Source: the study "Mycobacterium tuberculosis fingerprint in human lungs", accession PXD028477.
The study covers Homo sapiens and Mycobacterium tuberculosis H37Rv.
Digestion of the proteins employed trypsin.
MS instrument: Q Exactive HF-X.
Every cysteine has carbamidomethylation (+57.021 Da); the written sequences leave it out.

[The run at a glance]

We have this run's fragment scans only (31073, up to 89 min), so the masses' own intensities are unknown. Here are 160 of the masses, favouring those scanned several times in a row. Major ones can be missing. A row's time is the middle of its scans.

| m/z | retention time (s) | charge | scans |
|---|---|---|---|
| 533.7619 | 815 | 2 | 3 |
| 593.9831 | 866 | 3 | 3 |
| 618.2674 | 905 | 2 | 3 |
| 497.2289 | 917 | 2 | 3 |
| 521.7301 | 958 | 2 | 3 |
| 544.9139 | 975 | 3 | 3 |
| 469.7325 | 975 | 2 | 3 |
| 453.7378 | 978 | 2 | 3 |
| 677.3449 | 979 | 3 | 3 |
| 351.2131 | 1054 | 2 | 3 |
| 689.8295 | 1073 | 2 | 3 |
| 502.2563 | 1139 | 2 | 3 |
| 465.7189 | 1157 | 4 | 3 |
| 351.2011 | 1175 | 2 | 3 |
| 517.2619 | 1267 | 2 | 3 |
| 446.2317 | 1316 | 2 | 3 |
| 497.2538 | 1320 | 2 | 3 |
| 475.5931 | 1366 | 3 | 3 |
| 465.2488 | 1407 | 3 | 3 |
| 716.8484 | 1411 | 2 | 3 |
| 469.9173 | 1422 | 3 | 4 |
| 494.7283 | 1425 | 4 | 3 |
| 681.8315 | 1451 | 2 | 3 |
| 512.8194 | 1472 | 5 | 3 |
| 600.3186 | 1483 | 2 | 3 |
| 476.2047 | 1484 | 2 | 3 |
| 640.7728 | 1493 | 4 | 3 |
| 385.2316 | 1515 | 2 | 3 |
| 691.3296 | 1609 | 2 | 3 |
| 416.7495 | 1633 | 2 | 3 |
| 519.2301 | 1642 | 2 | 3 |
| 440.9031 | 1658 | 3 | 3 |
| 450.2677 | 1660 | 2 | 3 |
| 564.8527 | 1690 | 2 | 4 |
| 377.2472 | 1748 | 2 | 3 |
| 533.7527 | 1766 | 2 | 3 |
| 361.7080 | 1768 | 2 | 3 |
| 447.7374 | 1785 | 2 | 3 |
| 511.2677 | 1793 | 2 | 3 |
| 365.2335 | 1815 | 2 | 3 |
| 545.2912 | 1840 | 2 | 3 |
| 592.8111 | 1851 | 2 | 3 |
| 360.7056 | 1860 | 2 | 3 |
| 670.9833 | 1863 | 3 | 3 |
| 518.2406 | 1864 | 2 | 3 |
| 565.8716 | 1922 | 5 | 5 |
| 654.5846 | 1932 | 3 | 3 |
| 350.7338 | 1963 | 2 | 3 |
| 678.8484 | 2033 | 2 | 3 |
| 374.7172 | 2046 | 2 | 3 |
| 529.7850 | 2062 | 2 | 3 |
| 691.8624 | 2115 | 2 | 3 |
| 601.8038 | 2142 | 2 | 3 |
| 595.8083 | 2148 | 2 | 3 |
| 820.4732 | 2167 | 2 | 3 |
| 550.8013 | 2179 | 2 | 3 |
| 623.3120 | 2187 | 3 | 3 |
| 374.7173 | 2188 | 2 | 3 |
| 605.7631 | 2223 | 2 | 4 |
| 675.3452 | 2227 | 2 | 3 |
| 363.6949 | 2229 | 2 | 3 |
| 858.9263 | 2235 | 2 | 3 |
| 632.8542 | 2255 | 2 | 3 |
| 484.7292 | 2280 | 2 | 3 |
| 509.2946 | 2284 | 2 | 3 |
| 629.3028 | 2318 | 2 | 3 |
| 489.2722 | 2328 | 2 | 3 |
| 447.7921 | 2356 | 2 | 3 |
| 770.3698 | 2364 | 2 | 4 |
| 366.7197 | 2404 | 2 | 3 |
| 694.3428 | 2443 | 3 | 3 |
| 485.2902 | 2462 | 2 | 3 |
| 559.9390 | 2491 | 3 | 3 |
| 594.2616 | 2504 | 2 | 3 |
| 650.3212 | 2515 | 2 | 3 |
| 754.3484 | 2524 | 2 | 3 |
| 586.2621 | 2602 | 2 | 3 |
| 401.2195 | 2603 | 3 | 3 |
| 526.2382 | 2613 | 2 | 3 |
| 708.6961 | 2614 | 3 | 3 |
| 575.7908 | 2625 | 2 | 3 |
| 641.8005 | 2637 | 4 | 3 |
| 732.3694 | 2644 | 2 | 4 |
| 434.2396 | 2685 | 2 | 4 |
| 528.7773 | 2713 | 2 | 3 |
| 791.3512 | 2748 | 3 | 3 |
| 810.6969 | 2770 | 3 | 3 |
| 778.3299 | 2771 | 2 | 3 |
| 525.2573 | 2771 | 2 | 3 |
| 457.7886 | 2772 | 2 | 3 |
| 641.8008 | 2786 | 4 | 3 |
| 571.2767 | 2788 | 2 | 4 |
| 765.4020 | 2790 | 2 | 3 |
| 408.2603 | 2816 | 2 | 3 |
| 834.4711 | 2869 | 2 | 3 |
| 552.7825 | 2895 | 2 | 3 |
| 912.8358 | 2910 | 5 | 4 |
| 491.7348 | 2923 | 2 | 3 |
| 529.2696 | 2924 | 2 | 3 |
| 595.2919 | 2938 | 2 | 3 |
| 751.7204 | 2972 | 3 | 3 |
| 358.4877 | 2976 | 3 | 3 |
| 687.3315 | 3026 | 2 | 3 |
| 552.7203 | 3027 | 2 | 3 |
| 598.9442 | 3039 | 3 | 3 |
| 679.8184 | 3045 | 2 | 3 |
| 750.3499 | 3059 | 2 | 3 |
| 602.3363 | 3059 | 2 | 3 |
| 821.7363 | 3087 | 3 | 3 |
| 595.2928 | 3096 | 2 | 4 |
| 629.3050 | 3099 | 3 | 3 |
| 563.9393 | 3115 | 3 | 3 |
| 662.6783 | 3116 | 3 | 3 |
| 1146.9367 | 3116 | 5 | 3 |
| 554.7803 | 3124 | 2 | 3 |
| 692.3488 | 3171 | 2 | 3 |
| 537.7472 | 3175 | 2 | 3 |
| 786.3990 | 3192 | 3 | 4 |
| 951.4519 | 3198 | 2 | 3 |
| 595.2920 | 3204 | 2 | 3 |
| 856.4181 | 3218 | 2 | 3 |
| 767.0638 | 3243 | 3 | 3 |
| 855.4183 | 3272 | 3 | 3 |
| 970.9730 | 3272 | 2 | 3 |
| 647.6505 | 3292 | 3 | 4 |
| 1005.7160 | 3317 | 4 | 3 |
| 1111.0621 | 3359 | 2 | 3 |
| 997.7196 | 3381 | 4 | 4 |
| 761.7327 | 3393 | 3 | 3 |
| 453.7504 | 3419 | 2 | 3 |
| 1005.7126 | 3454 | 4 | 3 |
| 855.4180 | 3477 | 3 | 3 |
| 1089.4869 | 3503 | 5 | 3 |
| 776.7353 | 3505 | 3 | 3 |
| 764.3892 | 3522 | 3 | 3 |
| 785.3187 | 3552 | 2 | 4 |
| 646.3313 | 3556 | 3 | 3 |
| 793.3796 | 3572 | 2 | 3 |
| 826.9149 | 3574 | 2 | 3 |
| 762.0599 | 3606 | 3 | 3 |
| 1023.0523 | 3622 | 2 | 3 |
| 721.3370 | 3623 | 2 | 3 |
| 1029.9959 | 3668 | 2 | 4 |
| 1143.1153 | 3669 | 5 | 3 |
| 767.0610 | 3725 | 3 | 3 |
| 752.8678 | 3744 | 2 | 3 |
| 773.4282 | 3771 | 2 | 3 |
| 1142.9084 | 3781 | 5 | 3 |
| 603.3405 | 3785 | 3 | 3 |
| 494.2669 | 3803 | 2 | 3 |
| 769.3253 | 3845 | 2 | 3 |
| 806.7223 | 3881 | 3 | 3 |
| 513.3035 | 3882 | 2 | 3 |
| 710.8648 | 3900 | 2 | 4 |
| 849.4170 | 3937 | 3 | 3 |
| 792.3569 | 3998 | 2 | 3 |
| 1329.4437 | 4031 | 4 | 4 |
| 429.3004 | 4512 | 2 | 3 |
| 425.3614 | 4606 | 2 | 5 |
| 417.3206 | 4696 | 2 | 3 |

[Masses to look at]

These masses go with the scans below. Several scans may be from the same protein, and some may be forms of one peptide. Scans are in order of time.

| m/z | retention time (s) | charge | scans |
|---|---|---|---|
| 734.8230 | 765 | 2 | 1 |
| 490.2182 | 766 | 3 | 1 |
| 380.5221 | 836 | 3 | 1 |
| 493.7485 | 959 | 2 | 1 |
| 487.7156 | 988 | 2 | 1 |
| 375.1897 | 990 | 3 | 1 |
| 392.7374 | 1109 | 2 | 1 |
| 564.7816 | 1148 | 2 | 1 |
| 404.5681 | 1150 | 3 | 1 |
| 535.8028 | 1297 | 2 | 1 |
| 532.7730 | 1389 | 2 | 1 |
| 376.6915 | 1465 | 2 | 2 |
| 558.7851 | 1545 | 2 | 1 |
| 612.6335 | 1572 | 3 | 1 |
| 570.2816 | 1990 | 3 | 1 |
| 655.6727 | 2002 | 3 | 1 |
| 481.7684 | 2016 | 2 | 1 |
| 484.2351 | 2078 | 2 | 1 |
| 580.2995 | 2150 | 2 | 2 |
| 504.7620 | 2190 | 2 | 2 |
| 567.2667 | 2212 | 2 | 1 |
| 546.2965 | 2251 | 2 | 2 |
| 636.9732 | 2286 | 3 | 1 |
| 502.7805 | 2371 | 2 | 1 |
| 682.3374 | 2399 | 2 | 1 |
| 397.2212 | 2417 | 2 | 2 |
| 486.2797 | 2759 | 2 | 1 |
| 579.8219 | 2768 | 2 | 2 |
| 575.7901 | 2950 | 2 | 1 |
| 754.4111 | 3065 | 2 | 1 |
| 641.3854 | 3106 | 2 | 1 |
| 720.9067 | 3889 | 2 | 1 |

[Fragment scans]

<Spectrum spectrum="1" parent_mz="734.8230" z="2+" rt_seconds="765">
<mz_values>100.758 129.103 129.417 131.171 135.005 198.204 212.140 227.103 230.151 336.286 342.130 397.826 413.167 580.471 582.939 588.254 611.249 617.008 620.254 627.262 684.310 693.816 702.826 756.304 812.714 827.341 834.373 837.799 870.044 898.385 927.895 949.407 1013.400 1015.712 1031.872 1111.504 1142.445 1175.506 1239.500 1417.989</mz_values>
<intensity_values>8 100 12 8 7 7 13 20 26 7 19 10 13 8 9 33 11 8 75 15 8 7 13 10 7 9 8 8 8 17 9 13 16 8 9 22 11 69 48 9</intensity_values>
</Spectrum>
Annotated peaks: 627.26 is y5, 756.30 is y6, 827.34 is y7, 898.39 is y8, 1013.40 is y9, 1142.45 is y10, 1239.50 is y11, 620.25 is y11 2+, 684.31 is y12 2+, 230.15 is b2, 949.41 is y9-CH4SO, 1175.51 is y11-CH4SO, 588.25 is y11-CH4SO 2+, 611.25 is y11-H2O 2+, 212.14 is b2-H2O, 702.83 is parent-CH4SO 2+, 342.13 is int PED, 413.17 is int PEDA
Sequence: TKPEDAAESM(ox)AM(ox)R
Conf.: 99%
Protein: Response regulator MprA (mprA, P9WGM9, Mycobacterium tuberculosis)

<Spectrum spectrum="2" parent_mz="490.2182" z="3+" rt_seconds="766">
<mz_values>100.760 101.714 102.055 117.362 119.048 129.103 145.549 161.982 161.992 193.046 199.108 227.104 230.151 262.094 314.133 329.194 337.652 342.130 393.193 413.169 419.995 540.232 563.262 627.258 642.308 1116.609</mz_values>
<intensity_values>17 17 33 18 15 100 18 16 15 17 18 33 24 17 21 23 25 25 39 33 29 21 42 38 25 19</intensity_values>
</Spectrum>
Annotated peaks: 393.19 is y3, 540.23 is y4, 627.26 is y5, 314.13 is y5 2+, 230.15 is b2, 642.31 is b6, 329.19 is y3-CH4SO, 563.26 is y5-CH4SO, 342.13 is int PED, 413.17 is int PEDA, 102.06 is imm E
Sequence: TKPEDAAESM(ox)AM(ox)R
Conf.: 90%
Protein: Response regulator MprA (mprA, P9WGM9, Mycobacterium tuberculosis)

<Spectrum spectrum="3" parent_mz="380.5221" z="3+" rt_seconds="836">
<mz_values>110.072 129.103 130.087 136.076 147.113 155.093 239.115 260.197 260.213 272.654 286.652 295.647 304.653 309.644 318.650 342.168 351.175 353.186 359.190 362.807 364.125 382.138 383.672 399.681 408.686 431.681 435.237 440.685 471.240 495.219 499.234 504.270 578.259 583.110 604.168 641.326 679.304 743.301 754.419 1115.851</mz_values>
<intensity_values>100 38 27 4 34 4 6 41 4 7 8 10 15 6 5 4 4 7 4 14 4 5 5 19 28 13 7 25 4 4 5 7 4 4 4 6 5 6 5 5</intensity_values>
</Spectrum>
Annotated peaks: 147.11 is y1, 260.20 is y2, 504.27 is y4, 641.33 is y5, 239.12 is b2, 499.23 is b4, 318.65 is b5 2+, 440.69 is b7 2+, 129.10 is y1-H2O, 130.09 is y1-NH3, 435.24 is b4-CH4SO, 309.64 is b5-H2O 2+, 431.68 is b7-H2O 2+, 471.24 is a4, 359.19 is parent-CH4SO 3+, 364.13 is int HED-H2O, 382.14 is int HED, 495.22 is int LHED, 110.07 is imm H
Sequence: HTM(ox)LHEDLK
Conf.: 99%
Protein: Citrate synthase 1 (gltA2, P9WPD5, Mycobacterium tuberculosis)

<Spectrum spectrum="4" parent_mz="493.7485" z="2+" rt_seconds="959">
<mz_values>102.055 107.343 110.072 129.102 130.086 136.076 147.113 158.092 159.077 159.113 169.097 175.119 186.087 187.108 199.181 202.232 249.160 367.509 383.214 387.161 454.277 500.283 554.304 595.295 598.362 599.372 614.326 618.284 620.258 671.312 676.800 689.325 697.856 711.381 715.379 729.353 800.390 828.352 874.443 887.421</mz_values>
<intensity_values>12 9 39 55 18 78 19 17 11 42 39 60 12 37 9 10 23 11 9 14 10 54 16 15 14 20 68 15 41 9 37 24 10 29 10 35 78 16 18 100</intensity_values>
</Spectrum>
Annotated peaks: 175.12 is y1, 500.28 is y4, 614.33 is y5, 729.35 is y6, 800.39 is y7, 887.42 is y8, 187.11 is b2, 158.09 is y1-NH3, 169.10 is b2-H2O, 159.11 is a2, 159.08 is int SA, 102.06 is imm E
Sequence: VSADNPVER
Conf.: 99%
Protein: Esterase Rv1288 (Rv1288, P9WM39, Mycobacterium tuberculosis)

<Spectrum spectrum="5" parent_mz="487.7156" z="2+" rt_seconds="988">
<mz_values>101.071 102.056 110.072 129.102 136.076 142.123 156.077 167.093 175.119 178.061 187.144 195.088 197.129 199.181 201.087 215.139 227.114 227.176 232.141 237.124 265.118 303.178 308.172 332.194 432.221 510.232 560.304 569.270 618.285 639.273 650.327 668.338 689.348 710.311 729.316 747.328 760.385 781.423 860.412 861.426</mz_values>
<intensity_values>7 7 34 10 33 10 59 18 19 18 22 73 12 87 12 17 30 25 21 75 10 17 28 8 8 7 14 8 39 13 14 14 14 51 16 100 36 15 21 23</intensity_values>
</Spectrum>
Annotated peaks: 175.12 is y1, 232.14 is y2, 510.23 is y4, 639.27 is y5, 710.31 is y6, 265.12 is b2, 237.12 is a2, 102.06 is imm E, 136.08 is imm Y
Sequence: TYAEYDGR
Conf.: 99%
Protein: Esterase Rv1288 (Rv1288, P9WM39, Mycobacterium tuberculosis)

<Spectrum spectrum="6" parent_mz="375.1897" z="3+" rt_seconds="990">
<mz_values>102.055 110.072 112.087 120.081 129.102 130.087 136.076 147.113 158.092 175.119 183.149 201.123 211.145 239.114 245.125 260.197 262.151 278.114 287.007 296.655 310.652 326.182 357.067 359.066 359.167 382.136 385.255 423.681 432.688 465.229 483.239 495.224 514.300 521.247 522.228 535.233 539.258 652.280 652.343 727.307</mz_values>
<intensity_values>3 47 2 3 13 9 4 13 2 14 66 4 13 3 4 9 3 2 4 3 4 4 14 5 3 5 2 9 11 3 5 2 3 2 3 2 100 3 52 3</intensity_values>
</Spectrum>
Relative to scan 3, this peptide measures about 16.00 Da lighter. Recurring here: that scan's b2, y1 and y2. Shifted by that mass, divided by the ion's charge: scan 3's b4 to 483.24, b5 2+ to 310.65, b7 2+ to 432.69.
Annotated peaks: 147.11 is y1, 260.20 is y2, 239.11 is b2, 483.24 is b4, 310.65 is b5 2+, 432.69 is b7 2+, 129.10 is y1-H2O, 130.09 is y1-NH3, 465.23 is b4-H2O, 423.68 is b7-H2O 2+, 382.14 is int HED, 495.22 is int LHED, 102.06 is imm E, 110.07 is imm H
Sequence: HTMLHEDLK
Conf.: 99%
Protein: Citrate synthase 1 (gltA2, P9WPD5, Mycobacterium tuberculosis)

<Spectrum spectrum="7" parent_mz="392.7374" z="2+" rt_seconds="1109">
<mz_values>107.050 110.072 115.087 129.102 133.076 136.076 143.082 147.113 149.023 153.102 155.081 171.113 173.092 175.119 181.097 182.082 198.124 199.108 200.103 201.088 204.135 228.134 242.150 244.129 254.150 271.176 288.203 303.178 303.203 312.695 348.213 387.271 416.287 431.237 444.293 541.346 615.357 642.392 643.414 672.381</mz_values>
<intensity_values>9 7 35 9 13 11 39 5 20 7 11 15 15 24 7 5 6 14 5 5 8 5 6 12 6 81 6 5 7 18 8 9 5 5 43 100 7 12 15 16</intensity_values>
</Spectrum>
Annotated peaks: 175.12 is y1, 288.20 is y2, 387.27 is y3, 444.29 is y4, 541.35 is y5, 271.18 is y5 2+, 642.39 is y6, 143.08 is b2, 244.13 is b3, 312.70 is y6-H2O 2+, 348.21 is y7-H2O 2+, 115.09 is a2, 155.08 is int PG, 171.11 is int TP-CO, 173.09 is int AT, 181.10 is int TP-H2O, 199.11 is int TP, 254.15 is int PGV
Sequence: AATPGVIR
Conf.: 99%
Protein: Alpha/beta hydrolase (Rv0272c, P95229, Mycobacterium tuberculosis)

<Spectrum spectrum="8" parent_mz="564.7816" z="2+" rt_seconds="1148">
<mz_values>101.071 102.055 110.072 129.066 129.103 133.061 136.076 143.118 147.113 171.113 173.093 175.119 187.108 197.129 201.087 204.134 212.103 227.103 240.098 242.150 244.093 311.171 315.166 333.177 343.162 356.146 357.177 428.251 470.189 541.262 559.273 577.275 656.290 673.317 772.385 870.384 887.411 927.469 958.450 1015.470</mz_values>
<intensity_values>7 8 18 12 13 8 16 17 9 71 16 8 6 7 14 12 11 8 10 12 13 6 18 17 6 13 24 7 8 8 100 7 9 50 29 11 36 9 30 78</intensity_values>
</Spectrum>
Annotated peaks: 147.11 is y1, 204.13 is y2, 333.18 is y3, 559.27 is y5, 673.32 is y6, 772.39 is y7, 887.41 is y8, 958.45 is y9, 1015.47 is y10, 171.11 is b2, 242.15 is b3, 357.18 is b4, 129.10 is y1-H2O, 187.11 is y2-NH3, 315.17 is y3-H2O, 541.26 is y5-H2O, 656.29 is y6-NH3, 870.38 is y8-NH3, 143.12 is a2, 101.07 is int GA-CO, 129.07 is int GA, 212.10 is int NP, 227.10 is int PE, 244.09 is int GAD, 311.17 is int VNP, 343.16 is int GADV, 356.15 is int PEE, 470.19 is int NPEE, 102.06 is imm E
Sequence: LGADVNPEEGK
Conf.: 99%
Protein: Conserved protein (Rv3678c, I6YGW9, Mycobacterium tuberculosis)

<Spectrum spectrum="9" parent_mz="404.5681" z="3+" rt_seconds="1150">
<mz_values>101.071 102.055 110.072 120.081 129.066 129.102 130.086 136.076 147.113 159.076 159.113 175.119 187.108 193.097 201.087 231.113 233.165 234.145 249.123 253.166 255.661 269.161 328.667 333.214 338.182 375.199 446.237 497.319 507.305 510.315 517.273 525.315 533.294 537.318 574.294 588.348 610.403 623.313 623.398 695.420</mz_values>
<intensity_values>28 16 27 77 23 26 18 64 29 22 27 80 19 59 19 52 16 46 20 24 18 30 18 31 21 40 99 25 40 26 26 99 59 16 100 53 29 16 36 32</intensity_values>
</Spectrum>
Annotated peaks: 175.12 is y1, 375.20 is y3, 446.24 is y4, 517.27 is y5, 574.29 is y6, 525.32 is b5, 695.42 is b7, 253.17 is b2-NH3, 507.31 is b5-H2O, 497.32 is a5, 102.06 is imm E
Sequence: LRPASIGAAAER
Conf.: 99%
Protein: Esterase Rv1288 (Rv1288, P9WM39, Mycobacterium tuberculosis)

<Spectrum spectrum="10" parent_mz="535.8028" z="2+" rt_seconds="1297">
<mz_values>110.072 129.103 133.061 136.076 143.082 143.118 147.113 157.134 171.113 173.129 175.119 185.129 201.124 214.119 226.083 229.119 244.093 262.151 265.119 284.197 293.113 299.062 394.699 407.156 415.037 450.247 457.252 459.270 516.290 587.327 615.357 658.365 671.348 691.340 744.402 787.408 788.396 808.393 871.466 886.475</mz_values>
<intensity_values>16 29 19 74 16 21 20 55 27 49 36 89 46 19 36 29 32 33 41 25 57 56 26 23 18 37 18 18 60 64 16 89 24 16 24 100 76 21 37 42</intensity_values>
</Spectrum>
Annotated peaks: 175.12 is y1, 459.27 is y4, 516.29 is y5, 587.33 is y6, 658.37 is y7, 787.41 is y8, 886.48 is y9, 185.13 is b2, 284.20 is b3, 157.13 is a2
Sequence: ALVEAAGGQVR
Conf.: 99%
Protein: Putative succinyl-diaminopimelate desuccinylase DapE (dapE, P9WHS9, Mycobacterium tuberculosis)

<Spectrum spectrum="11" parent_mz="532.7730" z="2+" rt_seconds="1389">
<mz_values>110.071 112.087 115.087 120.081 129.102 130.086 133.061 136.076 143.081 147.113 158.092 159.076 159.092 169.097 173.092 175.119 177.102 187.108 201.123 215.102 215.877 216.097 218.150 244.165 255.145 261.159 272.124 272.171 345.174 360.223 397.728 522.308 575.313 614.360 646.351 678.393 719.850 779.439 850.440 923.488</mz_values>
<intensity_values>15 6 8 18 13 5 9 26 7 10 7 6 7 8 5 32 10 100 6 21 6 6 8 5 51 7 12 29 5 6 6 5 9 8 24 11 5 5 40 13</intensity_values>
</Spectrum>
Annotated peaks: 147.11 is y1, 218.15 is y2, 360.22 is y4, 575.31 is y6, 646.35 is y7, 850.44 is y9, 215.10 is b2, 272.12 is b3, 129.10 is y1-H2O, 130.09 is y1-NH3, 201.12 is y2-NH3, 187.11 is a2, 115.09 is int AA-CO, 143.08 is int AA, 173.09 is int TA, 216.10 is int NT, 120.08 is imm F
Sequence: DVGFANTAAAK
Conf.: 99%
Protein: Citrate synthase 1 (gltA2, P9WPD5, Mycobacterium tuberculosis)

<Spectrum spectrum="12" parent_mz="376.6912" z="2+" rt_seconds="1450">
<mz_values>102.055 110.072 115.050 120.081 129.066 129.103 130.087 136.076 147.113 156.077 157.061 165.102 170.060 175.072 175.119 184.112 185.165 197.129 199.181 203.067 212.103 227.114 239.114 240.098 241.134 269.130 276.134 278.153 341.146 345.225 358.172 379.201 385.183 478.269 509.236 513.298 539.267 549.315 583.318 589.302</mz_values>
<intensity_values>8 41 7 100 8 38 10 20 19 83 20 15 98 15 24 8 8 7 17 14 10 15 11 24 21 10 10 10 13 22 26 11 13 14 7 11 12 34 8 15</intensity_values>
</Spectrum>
Annotated peaks: no ion series assigned
Sequence: not identified

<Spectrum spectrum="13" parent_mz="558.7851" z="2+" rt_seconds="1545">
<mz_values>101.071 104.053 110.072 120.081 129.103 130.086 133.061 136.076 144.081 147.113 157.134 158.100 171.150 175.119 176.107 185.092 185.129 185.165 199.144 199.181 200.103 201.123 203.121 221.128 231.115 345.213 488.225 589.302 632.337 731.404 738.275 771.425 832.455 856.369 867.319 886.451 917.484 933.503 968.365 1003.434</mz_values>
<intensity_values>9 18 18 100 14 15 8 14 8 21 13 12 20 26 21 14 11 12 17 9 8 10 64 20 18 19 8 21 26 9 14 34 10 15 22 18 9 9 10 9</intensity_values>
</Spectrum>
Annotated peaks: 147.11 is y1, 345.21 is y3, 771.43 is y7, 886.45 is y8, 231.12 is b2, 129.10 is y1-H2O, 130.09 is y1-NH3, 203.12 is a2, 104.05 is imm M
Sequence: MVDPSIEPTK
Conf.: 90%
Protein: Alpha/beta hydrolase (Rv0272c, P95229, Mycobacterium tuberculosis)

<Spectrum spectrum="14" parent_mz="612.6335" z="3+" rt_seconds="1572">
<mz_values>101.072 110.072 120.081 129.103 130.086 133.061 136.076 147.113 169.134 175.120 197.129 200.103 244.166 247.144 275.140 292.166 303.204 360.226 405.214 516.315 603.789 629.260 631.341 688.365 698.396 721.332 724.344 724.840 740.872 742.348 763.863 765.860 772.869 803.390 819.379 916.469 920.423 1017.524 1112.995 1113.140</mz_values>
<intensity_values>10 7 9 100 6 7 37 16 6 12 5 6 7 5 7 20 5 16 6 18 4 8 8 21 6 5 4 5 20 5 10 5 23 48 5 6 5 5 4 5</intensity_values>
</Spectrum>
Annotated peaks: 147.11 is y1, 303.20 is y3, 360.23 is y4, 516.32 is y6, 631.34 is y7, 688.37 is y8, 803.39 is y9, 916.47 is y10, 1017.52 is y11, 724.34 is y15 2+, 772.87 is y16 2+, 292.17 is b2, 819.38 is b7, 920.42 is b8, 129.10 is y1-H2O, 130.09 is y1-NH3, 740.87 is y16-CH4SO 2+, 763.86 is y16-H2O 2+, 275.14 is b2-NH3, 629.26 is int PPEGM(ox)T, 136.08 is imm Y, 724.84 is y15 2+ isotope
Sequence: YKPPEGM(ox)TLN(deam)GDGVGGVK
Conf.: 95%
Protein: Toxin Rv0910 (Rv0910, P9WJ05, Mycobacterium tuberculosis)

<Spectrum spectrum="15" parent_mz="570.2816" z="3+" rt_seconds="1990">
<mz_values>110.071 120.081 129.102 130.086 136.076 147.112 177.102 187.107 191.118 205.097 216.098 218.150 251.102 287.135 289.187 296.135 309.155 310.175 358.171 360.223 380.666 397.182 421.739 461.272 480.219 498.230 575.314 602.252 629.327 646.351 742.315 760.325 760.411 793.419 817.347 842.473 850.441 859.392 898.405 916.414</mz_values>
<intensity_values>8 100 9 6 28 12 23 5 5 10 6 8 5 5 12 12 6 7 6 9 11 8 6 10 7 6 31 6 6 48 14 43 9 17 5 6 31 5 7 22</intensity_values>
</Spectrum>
Compared with scan 11, this peptide measures about 644.29 Da heavier. Recurring here: that scan's y1, y2, y4, y6, y7 and y9. Moved by the same mass: scan 11's b2 to 859.39 (b8 here), b3 to 916.41 (b9 here).
Annotated peaks: 147.11 is y1, 218.15 is y2, 289.19 is y3, 360.22 is y4, 461.27 is y5, 575.31 is y6, 646.35 is y7, 793.42 is y8, 850.44 is y9, 296.14 is b3, 397.18 is b4, 498.23 is b5, 760.33 is b7, 380.67 is b7 2+, 859.39 is b8, 916.41 is b9, 129.10 is y1-H2O, 130.09 is y1-NH3, 629.33 is y7-NH3, 480.22 is b5-H2O, 742.32 is b7-H2O, 898.41 is b9-H2O, 177.10 is int GF-CO, 205.10 is int GF, 216.10 is int NT, 287.14 is int ANT, 358.17 is int ANTA, 110.07 is imm H, 120.08 is imm F
Sequence: TGHTTFDVGFANTAAAK
Conf.: 99%
Protein: Citrate synthase 1 (gltA2, P9WPD5, Mycobacterium tuberculosis)

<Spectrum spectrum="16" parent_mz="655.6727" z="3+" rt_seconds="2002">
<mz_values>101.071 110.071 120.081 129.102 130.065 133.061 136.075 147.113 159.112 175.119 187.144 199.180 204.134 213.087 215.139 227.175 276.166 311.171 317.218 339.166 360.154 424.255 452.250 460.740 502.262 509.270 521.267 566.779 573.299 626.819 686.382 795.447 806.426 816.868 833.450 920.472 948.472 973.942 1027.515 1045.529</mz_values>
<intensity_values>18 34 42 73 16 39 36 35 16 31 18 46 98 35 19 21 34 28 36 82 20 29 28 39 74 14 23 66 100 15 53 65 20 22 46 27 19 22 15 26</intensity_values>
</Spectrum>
Annotated peaks: 175.12 is y1, 276.17 is y2, 502.26 is y4, 573.30 is y5, 686.38 is y6, 833.45 is y7, 948.47 is y8, 1045.53 is y9, 227.18 is b2, 806.43 is b7, 920.47 is b8, 460.74 is b8 2+, 509.27 is b9 2+, 566.78 is b10 2+, 1027.52 is y9-H2O, 199.18 is a2, 213.09 is int PD, 360.15 is int PDF, 110.07 is imm H, 120.08 is imm F, 136.08 is imm Y
Sequence: LLAHYHANPDFIAPETR
Conf.: 99%
Protein: Methionine--tRNA ligase (metG, P9WFU5, Mycobacterium tuberculosis)

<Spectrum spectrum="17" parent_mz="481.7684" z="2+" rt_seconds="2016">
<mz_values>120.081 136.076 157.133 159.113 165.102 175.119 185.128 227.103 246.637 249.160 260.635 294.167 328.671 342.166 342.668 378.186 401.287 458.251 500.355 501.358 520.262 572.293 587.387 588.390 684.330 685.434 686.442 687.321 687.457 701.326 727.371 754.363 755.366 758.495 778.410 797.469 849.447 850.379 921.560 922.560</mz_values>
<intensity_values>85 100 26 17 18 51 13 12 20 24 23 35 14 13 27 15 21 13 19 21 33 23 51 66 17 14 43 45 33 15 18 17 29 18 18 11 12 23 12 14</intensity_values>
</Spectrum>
Annotated peaks: 778.41 is y7, 849.45 is y8, 185.13 is b2, 727.37 is b7-H2O, 157.13 is a2, 120.08 is imm F
Sequence: LANADFLAK
Conf.: 90%
Protein: Valine--tRNA ligase (valS, P9WFS9, Mycobacterium tuberculosis)
Likely co-fragmented peptide: RHPEYAVSVLLR/3 at m/z 480.61, with 175.12 is y1, 294.17 is b2, 401.29 is y3, 500.36 is y4, 520.26 is b4, 587.39 is y5, 754.36 is b6

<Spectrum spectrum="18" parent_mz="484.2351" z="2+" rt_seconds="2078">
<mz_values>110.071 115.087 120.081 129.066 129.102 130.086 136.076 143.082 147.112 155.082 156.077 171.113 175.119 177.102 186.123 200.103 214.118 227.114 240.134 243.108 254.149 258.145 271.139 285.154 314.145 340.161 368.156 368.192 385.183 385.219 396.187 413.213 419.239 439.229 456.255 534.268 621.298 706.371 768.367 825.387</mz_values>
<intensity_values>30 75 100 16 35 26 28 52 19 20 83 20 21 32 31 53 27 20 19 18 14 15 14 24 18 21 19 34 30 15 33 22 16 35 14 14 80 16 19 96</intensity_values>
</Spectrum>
Annotated peaks: 419.24 is y3, 534.27 is y4, 621.30 is y5, 768.37 is y6, 825.39 is y7, 143.08 is b2, 200.10 is b3, 115.09 is a2, 120.08 is imm F
Sequence: AAGFSDRPF
Conf.: 99%
Protein: Alpha/beta hydrolase (Rv0272c, P95229, Mycobacterium tuberculosis)

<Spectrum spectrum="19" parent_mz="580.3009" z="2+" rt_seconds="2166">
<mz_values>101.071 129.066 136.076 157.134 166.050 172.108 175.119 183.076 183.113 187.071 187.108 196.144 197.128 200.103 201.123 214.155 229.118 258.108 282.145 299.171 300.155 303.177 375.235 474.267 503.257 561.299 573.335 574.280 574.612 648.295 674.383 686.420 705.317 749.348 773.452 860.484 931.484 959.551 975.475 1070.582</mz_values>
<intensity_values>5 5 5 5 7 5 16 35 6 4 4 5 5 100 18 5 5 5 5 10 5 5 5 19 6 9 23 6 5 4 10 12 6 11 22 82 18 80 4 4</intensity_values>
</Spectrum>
Annotated peaks: 175.12 is y1, 375.24 is y3, 561.30 is y5, 674.38 is y6, 931.48 is y9, 229.12 is b2, 300.16 is b3, 282.15 is b3-H2O, 201.12 is a2
Sequence: EVAGELADSLR
Conf.: 99%
Protein: Conserved alanine and glycine and valine rich protein (Rv2696c, I6XF31, Mycobacterium tuberculosis)
Likely co-fragmented peptide: AQVSSIVGLER/2 at m/z 579.83, with 200.10 is b2, 299.17 is b3, 474.27 is y4, 573.34 is y5, 686.42 is y6, 773.45 is y7, 860.48 is y8, 959.55 is y9

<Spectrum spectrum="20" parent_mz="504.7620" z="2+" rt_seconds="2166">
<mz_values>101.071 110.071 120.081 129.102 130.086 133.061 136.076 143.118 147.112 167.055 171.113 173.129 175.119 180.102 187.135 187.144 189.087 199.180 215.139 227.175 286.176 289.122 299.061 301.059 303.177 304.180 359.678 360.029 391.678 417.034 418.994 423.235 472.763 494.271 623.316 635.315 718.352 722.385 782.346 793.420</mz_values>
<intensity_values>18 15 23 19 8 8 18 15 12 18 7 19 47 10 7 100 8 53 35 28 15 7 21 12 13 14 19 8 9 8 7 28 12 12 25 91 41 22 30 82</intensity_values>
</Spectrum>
Annotated peaks: 175.12 is y1, 423.24 is y3, 635.32 is y5, 782.35 is y6, 391.68 is y6 2+, 227.18 is b2, 718.35 is y6-CH4SO, 359.68 is y6-CH4SO 2+, 199.18 is a2, 472.76 is parent-CH4SO 2+, 120.08 is imm F
Sequence: LIM(ox)PDFTR
Conf.: 98%
Protein: Esterase Rv1288 (Rv1288, P9WM39, Mycobacterium tuberculosis)
Likely co-fragmented peptide: TLAVETFAR/2 at m/z 504.28, with 215.14 is b2, 286.18 is b3, 494.27 is y4, 623.32 is y5, 722.39 is y6, 793.42 is y7

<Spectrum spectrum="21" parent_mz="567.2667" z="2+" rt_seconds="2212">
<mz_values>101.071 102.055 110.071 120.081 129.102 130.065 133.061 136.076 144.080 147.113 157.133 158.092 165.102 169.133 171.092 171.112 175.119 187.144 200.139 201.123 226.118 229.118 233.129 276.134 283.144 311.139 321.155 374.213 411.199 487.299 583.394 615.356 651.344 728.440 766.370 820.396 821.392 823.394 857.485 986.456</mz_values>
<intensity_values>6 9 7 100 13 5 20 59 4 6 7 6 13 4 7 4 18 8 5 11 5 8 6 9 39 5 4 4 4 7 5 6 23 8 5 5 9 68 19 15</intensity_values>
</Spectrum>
Annotated peaks: 175.12 is y1, 651.34 is y5, 766.37 is y6, 823.39 is y7, 986.46 is y8, 311.14 is b2, 158.09 is y1-NH3, 321.16 is y2-NH3, 283.14 is a2, 102.06 is imm E, 120.08 is imm F, 136.08 is imm Y
Sequence: FYGDAELYR
Conf.: 99%
Protein: Esterase Rv1288 (Rv1288, P9WM39, Mycobacterium tuberculosis)

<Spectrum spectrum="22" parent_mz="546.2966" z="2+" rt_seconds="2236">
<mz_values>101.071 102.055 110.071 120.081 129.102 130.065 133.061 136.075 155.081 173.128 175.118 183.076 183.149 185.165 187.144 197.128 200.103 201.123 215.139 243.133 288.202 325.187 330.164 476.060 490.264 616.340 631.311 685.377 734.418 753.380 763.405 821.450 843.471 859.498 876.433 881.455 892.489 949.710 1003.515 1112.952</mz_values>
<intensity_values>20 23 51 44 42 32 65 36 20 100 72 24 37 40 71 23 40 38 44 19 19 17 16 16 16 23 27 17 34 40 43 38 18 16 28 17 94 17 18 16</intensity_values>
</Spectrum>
Annotated peaks: 175.12 is y1, 288.20 is y2, 734.42 is y6, 821.45 is y7, 892.49 is y8, 200.10 is b2, 1003.52 is y9-NH3, 183.08 is b2-NH3, 101.07 is imm Q, 102.06 is imm E, 120.08 is imm F
Sequence: AQASGFEIIR
Conf.: 99%
Protein: Putative succinyl-diaminopimelate desuccinylase DapE (dapE, P9WHS9, Mycobacterium tuberculosis)

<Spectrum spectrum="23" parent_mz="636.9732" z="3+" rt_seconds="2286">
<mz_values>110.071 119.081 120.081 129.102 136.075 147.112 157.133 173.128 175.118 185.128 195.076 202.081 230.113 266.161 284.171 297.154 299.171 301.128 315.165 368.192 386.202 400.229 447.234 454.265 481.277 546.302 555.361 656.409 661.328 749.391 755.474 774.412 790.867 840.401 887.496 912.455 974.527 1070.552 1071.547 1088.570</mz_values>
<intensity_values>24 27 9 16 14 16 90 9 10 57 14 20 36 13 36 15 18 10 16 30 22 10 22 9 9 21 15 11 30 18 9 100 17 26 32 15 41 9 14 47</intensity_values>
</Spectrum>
Annotated peaks: 175.12 is y1, 400.23 is y4, 749.39 is y7, 912.46 is y8, 790.87 is y14 2+, 840.40 is y15 2+, 230.11 is b2, 110.07 is imm H, 120.08 is imm F, 136.08 is imm Y
Sequence: TQVSIDTDHYFTTPGAR
Conf.: 90%
Protein: Alpha/beta hydrolase (Rv0272c, P95229, Mycobacterium tuberculosis)

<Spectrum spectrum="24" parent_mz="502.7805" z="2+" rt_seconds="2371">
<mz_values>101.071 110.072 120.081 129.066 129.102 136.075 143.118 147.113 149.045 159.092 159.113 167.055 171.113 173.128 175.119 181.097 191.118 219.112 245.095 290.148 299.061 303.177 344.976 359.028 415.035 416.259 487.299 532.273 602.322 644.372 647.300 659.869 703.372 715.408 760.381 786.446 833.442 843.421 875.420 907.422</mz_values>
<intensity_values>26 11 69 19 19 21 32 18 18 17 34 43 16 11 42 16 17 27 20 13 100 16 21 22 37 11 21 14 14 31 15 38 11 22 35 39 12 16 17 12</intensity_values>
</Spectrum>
Annotated peaks: 175.12 is y1, 644.37 is y6, 786.45 is y8, 219.11 is b2, 290.15 is b3, 602.32 is b7, 715.41 is b8, 191.12 is a2, 120.08 is imm F
Sequence: FAAAGALLDR
Conf.: 99%
Protein: Uncharacterized protein (Rv3415c, I6YG27, Mycobacterium tuberculosis)

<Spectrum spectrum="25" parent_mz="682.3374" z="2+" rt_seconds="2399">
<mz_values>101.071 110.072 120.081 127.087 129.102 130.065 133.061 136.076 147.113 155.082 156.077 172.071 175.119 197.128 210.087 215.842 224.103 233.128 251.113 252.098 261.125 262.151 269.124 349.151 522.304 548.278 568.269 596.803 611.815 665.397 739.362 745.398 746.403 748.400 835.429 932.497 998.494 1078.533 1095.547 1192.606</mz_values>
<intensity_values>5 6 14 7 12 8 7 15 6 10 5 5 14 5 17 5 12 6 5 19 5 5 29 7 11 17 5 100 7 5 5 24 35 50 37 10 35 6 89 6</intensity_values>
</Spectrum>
Annotated peaks: 175.12 is y1, 262.15 is y2, 522.30 is y4, 748.40 is y6, 835.43 is y7, 998.49 is y8, 1095.55 is y9, 548.28 is y9 2+, 1192.61 is y10, 596.80 is y10 2+, 172.07 is b2, 269.12 is b3, 251.11 is b3-H2O, 252.10 is b3-NH3, 349.15 is b4-NH3, 127.09 is int GP-CO, 155.08 is int GP, 233.13 is int PY-CO, 261.13 is int PY, 120.08 is imm F, 136.08 is imm Y
Sequence: NGPPYSPEFISR
Conf.: 99%
Protein: Alpha/beta hydrolase (Rv0272c, P95229, Mycobacterium tuberculosis)

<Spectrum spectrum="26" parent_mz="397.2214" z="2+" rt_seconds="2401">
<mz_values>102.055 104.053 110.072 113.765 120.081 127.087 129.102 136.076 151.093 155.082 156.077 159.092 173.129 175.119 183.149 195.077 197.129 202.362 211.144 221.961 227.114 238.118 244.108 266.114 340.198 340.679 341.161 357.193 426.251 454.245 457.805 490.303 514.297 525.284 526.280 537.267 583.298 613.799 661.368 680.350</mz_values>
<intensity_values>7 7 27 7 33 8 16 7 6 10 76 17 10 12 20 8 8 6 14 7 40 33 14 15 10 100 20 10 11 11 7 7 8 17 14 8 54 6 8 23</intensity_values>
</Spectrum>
Annotated peaks: 156.08 is y1, 227.11 is y2, 340.20 is y3, 526.28 is y4, 583.30 is y5, 680.35 is y6, 340.68 is y6 2+, 211.14 is b2, 454.25 is b4, 183.15 is a2, 426.25 is a4, 127.09 is int PG-CO, 155.08 is int PG, 244.11 is int GW, 341.16 is int PGW, 357.19 is int GWI, 525.28 is int PGWIA, 110.07 is imm H, 159.09 is imm W
Sequence: LPGWIAH
Conf.: 99%
Protein: Citrate synthase 1 (gltA2, P9WPD5, Mycobacterium tuberculosis)

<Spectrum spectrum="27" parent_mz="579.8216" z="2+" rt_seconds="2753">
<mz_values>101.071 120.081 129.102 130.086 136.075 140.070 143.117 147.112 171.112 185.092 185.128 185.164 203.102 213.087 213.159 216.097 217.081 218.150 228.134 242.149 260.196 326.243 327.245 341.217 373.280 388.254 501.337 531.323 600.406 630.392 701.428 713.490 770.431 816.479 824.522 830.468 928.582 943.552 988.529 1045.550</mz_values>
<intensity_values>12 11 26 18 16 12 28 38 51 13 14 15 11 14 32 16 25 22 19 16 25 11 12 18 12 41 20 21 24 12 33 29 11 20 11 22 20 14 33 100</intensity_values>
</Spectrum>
Annotated peaks: 147.11 is y1, 218.15 is y2, 388.25 is y4, 501.34 is y5, 816.48 is y8, 988.53 is y10, 1045.55 is y11, 171.11 is b2, 228.13 is b3, 129.10 is y1-H2O, 130.09 is y1-NH3, 143.12 is a2, 185.13 is int IA, 242.15 is int GIA
Sequence: LGGDDSLLGIAK
Conf.: 99%
Protein: Citrate synthase 1 (gltA2, P9WPD5, Mycobacterium tuberculosis)
Likely co-fragmented peptide: SELEAVAATLR/2 at m/z 580.32, with 217.08 is b2, 531.32 is y5, 630.39 is y6, 701.43 is y7, 830.47 is y8, 943.55 is y9

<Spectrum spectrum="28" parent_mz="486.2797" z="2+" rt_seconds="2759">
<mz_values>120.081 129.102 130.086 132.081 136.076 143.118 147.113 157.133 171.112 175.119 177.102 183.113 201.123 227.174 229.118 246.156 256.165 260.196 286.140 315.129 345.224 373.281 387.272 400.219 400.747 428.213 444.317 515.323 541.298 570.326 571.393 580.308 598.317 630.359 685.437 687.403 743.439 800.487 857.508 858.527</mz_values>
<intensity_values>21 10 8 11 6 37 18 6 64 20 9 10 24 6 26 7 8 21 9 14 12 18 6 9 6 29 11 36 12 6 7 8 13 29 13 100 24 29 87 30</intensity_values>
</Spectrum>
Annotated peaks: 175.12 is y1, 246.16 is y2, 345.22 is y3, 630.36 is y6, 743.44 is y7, 229.12 is b2, 201.12 is a2, 286.14 is int LDG
Sequence: LDLDGIVAR
Conf.: 95%
Protein: Esterase Rv1288 (Rv1288, P9WM39, Mycobacterium tuberculosis)

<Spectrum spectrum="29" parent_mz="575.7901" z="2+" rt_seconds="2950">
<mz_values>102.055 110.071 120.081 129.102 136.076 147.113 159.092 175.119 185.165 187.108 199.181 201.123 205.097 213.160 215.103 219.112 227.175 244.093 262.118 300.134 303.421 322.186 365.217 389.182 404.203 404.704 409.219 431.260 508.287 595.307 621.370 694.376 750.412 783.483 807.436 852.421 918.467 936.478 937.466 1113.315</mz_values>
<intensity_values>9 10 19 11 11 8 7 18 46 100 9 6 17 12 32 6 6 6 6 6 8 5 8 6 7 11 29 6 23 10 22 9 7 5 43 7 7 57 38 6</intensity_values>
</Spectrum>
Annotated peaks: 175.12 is y1, 322.19 is y2, 409.22 is y3, 508.29 is y4, 621.37 is y5, 750.41 is y6, 807.44 is y7, 936.48 is y8, 215.10 is b2, 918.47 is y8-H2O, 187.11 is a2, 185.17 is int LV-CO, 213.16 is int LV, 102.06 is imm E, 120.08 is imm F
Sequence: DVEGELVSFR
Conf.: 99%
Protein: Valine--tRNA ligase (valS, P9WFS9, Mycobacterium tuberculosis)

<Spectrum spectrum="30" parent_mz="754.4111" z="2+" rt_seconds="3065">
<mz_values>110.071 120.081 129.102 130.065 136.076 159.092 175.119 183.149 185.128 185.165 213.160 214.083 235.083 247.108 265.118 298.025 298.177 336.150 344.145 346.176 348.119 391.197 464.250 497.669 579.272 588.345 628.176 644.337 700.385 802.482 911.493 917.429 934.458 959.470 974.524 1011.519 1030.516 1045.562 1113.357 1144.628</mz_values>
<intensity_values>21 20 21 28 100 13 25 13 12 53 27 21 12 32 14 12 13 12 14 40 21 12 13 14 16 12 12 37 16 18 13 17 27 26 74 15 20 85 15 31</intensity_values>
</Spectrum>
Annotated peaks: 175.12 is y1, 588.35 is y6, 802.48 is y8, 974.52 is y10, 1045.56 is y11, 1144.63 is y12, 265.12 is b2, 247.11 is b2-H2O, 346.18 is b3-H2O, 185.13 is int AL, 136.08 is imm Y
Sequence: YTVVAGDTLSALAAR
Conf.: 99%
Protein: Esterase Rv1288 (Rv1288, P9WM39, Mycobacterium tuberculosis)

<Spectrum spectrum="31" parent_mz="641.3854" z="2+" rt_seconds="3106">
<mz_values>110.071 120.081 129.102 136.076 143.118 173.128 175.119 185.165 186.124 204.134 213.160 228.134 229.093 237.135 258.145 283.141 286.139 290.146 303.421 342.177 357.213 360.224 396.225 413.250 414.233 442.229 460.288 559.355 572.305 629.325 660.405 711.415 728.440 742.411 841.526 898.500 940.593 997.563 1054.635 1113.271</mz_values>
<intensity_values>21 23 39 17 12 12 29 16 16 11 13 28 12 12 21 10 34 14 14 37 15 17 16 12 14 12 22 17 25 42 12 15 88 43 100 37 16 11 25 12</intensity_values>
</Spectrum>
Annotated peaks: 175.12 is y1, 728.44 is y7, 841.53 is y8, 940.59 is y9, 1054.64 is y10, 228.13 is b2, 342.18 is b3, 711.42 is y7-NH3
Sequence: INNVLGQALLAR
Conf.: 90%
Protein: Tryptophan synthase beta chain (trpB, P9WFX9, Mycobacterium tuberculosis)

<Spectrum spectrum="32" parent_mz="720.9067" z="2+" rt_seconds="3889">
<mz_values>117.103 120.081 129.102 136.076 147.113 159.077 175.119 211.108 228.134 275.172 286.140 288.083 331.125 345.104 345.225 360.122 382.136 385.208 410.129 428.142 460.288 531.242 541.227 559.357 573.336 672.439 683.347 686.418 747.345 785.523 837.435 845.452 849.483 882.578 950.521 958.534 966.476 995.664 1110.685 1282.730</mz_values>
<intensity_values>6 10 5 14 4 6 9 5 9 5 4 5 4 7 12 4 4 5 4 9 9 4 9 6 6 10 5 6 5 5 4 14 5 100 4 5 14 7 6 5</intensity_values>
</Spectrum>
Annotated peaks: 175.12 is y1, 460.29 is y4, 559.36 is y5, 672.44 is y6, 785.52 is y7, 882.58 is y8, 995.66 is y9, 1110.69 is y10, 1282.73 is y12, 159.08 is b2, 331.13 is b4, 428.14 is b5-H2O, 541.23 is b6-H2O, 288.08 is int GDD
Sequence: GTGDDLPILVLTAR
Conf.: 99%
Protein: Response regulator MprA (mprA, P9WGM9, Mycobacterium tuberculosis)

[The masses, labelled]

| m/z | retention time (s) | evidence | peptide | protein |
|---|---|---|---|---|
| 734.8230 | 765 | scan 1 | TKPEDAAESM(ox)AM(ox)R | mprA |
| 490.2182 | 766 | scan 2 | TKPEDAAESM(ox)AM(ox)R | mprA |
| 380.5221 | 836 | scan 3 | HTM(ox)LHEDLK | gltA2 |
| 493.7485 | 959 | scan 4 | VSADNPVER | Rv1288 |
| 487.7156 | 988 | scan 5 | TYAEYDGR | Rv1288 |
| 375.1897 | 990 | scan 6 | HTMLHEDLK | gltA2 |
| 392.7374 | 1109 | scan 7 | AATPGVIR | Alpha/beta hydrolase (P95229) |
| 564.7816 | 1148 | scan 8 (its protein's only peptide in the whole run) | LGADVNPEEGK | Conserved protein (I6YGW9) (rests on one peptide) |
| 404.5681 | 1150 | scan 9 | LRPASIGAAAER | Rv1288 |
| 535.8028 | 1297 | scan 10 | ALVEAAGGQVR | dapE |
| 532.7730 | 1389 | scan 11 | DVGFANTAAAK | gltA2 |
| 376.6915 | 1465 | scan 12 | not assigned | - |
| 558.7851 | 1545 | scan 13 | MVDPSIEPTK | Alpha/beta hydrolase (P95229) |
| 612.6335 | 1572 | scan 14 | YKPPEGM(ox)TLN(deam)GDGVGGVK | Rv0910 |
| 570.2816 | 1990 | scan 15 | TGHTTFDVGFANTAAAK | gltA2 |
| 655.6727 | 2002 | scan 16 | LLAHYHANPDFIAPETR | metG |
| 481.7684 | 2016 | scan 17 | LANADFLAK | valS |
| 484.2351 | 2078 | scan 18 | AAGFSDRPF | Alpha/beta hydrolase (P95229) |
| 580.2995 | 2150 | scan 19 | EVAGELADSLR | Conserved alanine and glycine and valine rich protein (I6XF31) |
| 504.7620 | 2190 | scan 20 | LIM(ox)PDFTR | Rv1288 |
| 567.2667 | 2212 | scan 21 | FYGDAELYR | Rv1288 |
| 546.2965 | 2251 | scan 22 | AQASGFEIIR | dapE |
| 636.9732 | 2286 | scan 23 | TQVSIDTDHYFTTPGAR | Alpha/beta hydrolase (P95229) |
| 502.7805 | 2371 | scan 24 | FAAAGALLDR | Uncharacterized protein (I6YG27) |
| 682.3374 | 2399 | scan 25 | NGPPYSPEFISR | Alpha/beta hydrolase (P95229) |
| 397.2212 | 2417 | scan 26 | LPGWIAH | gltA2 |
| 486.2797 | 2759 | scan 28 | LDLDGIVAR | Rv1288 |
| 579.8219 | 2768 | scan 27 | LGGDDSLLGIAK | gltA2 |
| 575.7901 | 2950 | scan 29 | DVEGELVSFR | valS |
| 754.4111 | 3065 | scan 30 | YTVVAGDTLSALAAR | Rv1288 |
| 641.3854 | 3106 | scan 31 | INNVLGQALLAR | trpB |
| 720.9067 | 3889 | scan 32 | GTGDDLPILVLTAR | mprA |

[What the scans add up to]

- Scans 1, 2 and 32: 2 peptides of Response regulator MprA (mprA, P9WGM9, Mycobacterium tuberculosis). These scans cover residues 70-83 and 121-133 of its 230 residues.
- Scans 3, 6, 11, 15, 26 and 27: 5 peptides of Citrate synthase 1 (gltA2, P9WPD5, Mycobacterium tuberculosis). These scans cover residues 40-56, 113-121, 333-344 and 392-398 of its 431 residues.
- Scans 4, 5, 9, 20, 21, 28 and 30: 7 peptides of Esterase Rv1288 (Rv1288, P9WM39, Mycobacterium tuberculosis). These scans cover residues 20-28, 48-55, 107-121, 281-288, 359-367 and 434-454 of its 456 residues.
- Scans 7, 13, 18, 23 and 25: 5 peptides of Alpha/beta hydrolase (Rv0272c, P95229, Mycobacterium tuberculosis). These scans cover residues 5-12, 198-209, 234-242, 253-262 and 345-361 of its 377 residues.
- Scans 10 and 22: 2 peptides of Putative succinyl-diaminopimelate desuccinylase DapE (dapE, P9WHS9, Mycobacterium tuberculosis). These scans cover residues 38-47 and 290-300 of its 354 residues.
- Scans 17 and 29: 2 peptides of Valine--tRNA ligase (valS, P9WFS9, Mycobacterium tuberculosis). These scans cover residues 202-211 and 847-855 of its 886 residues.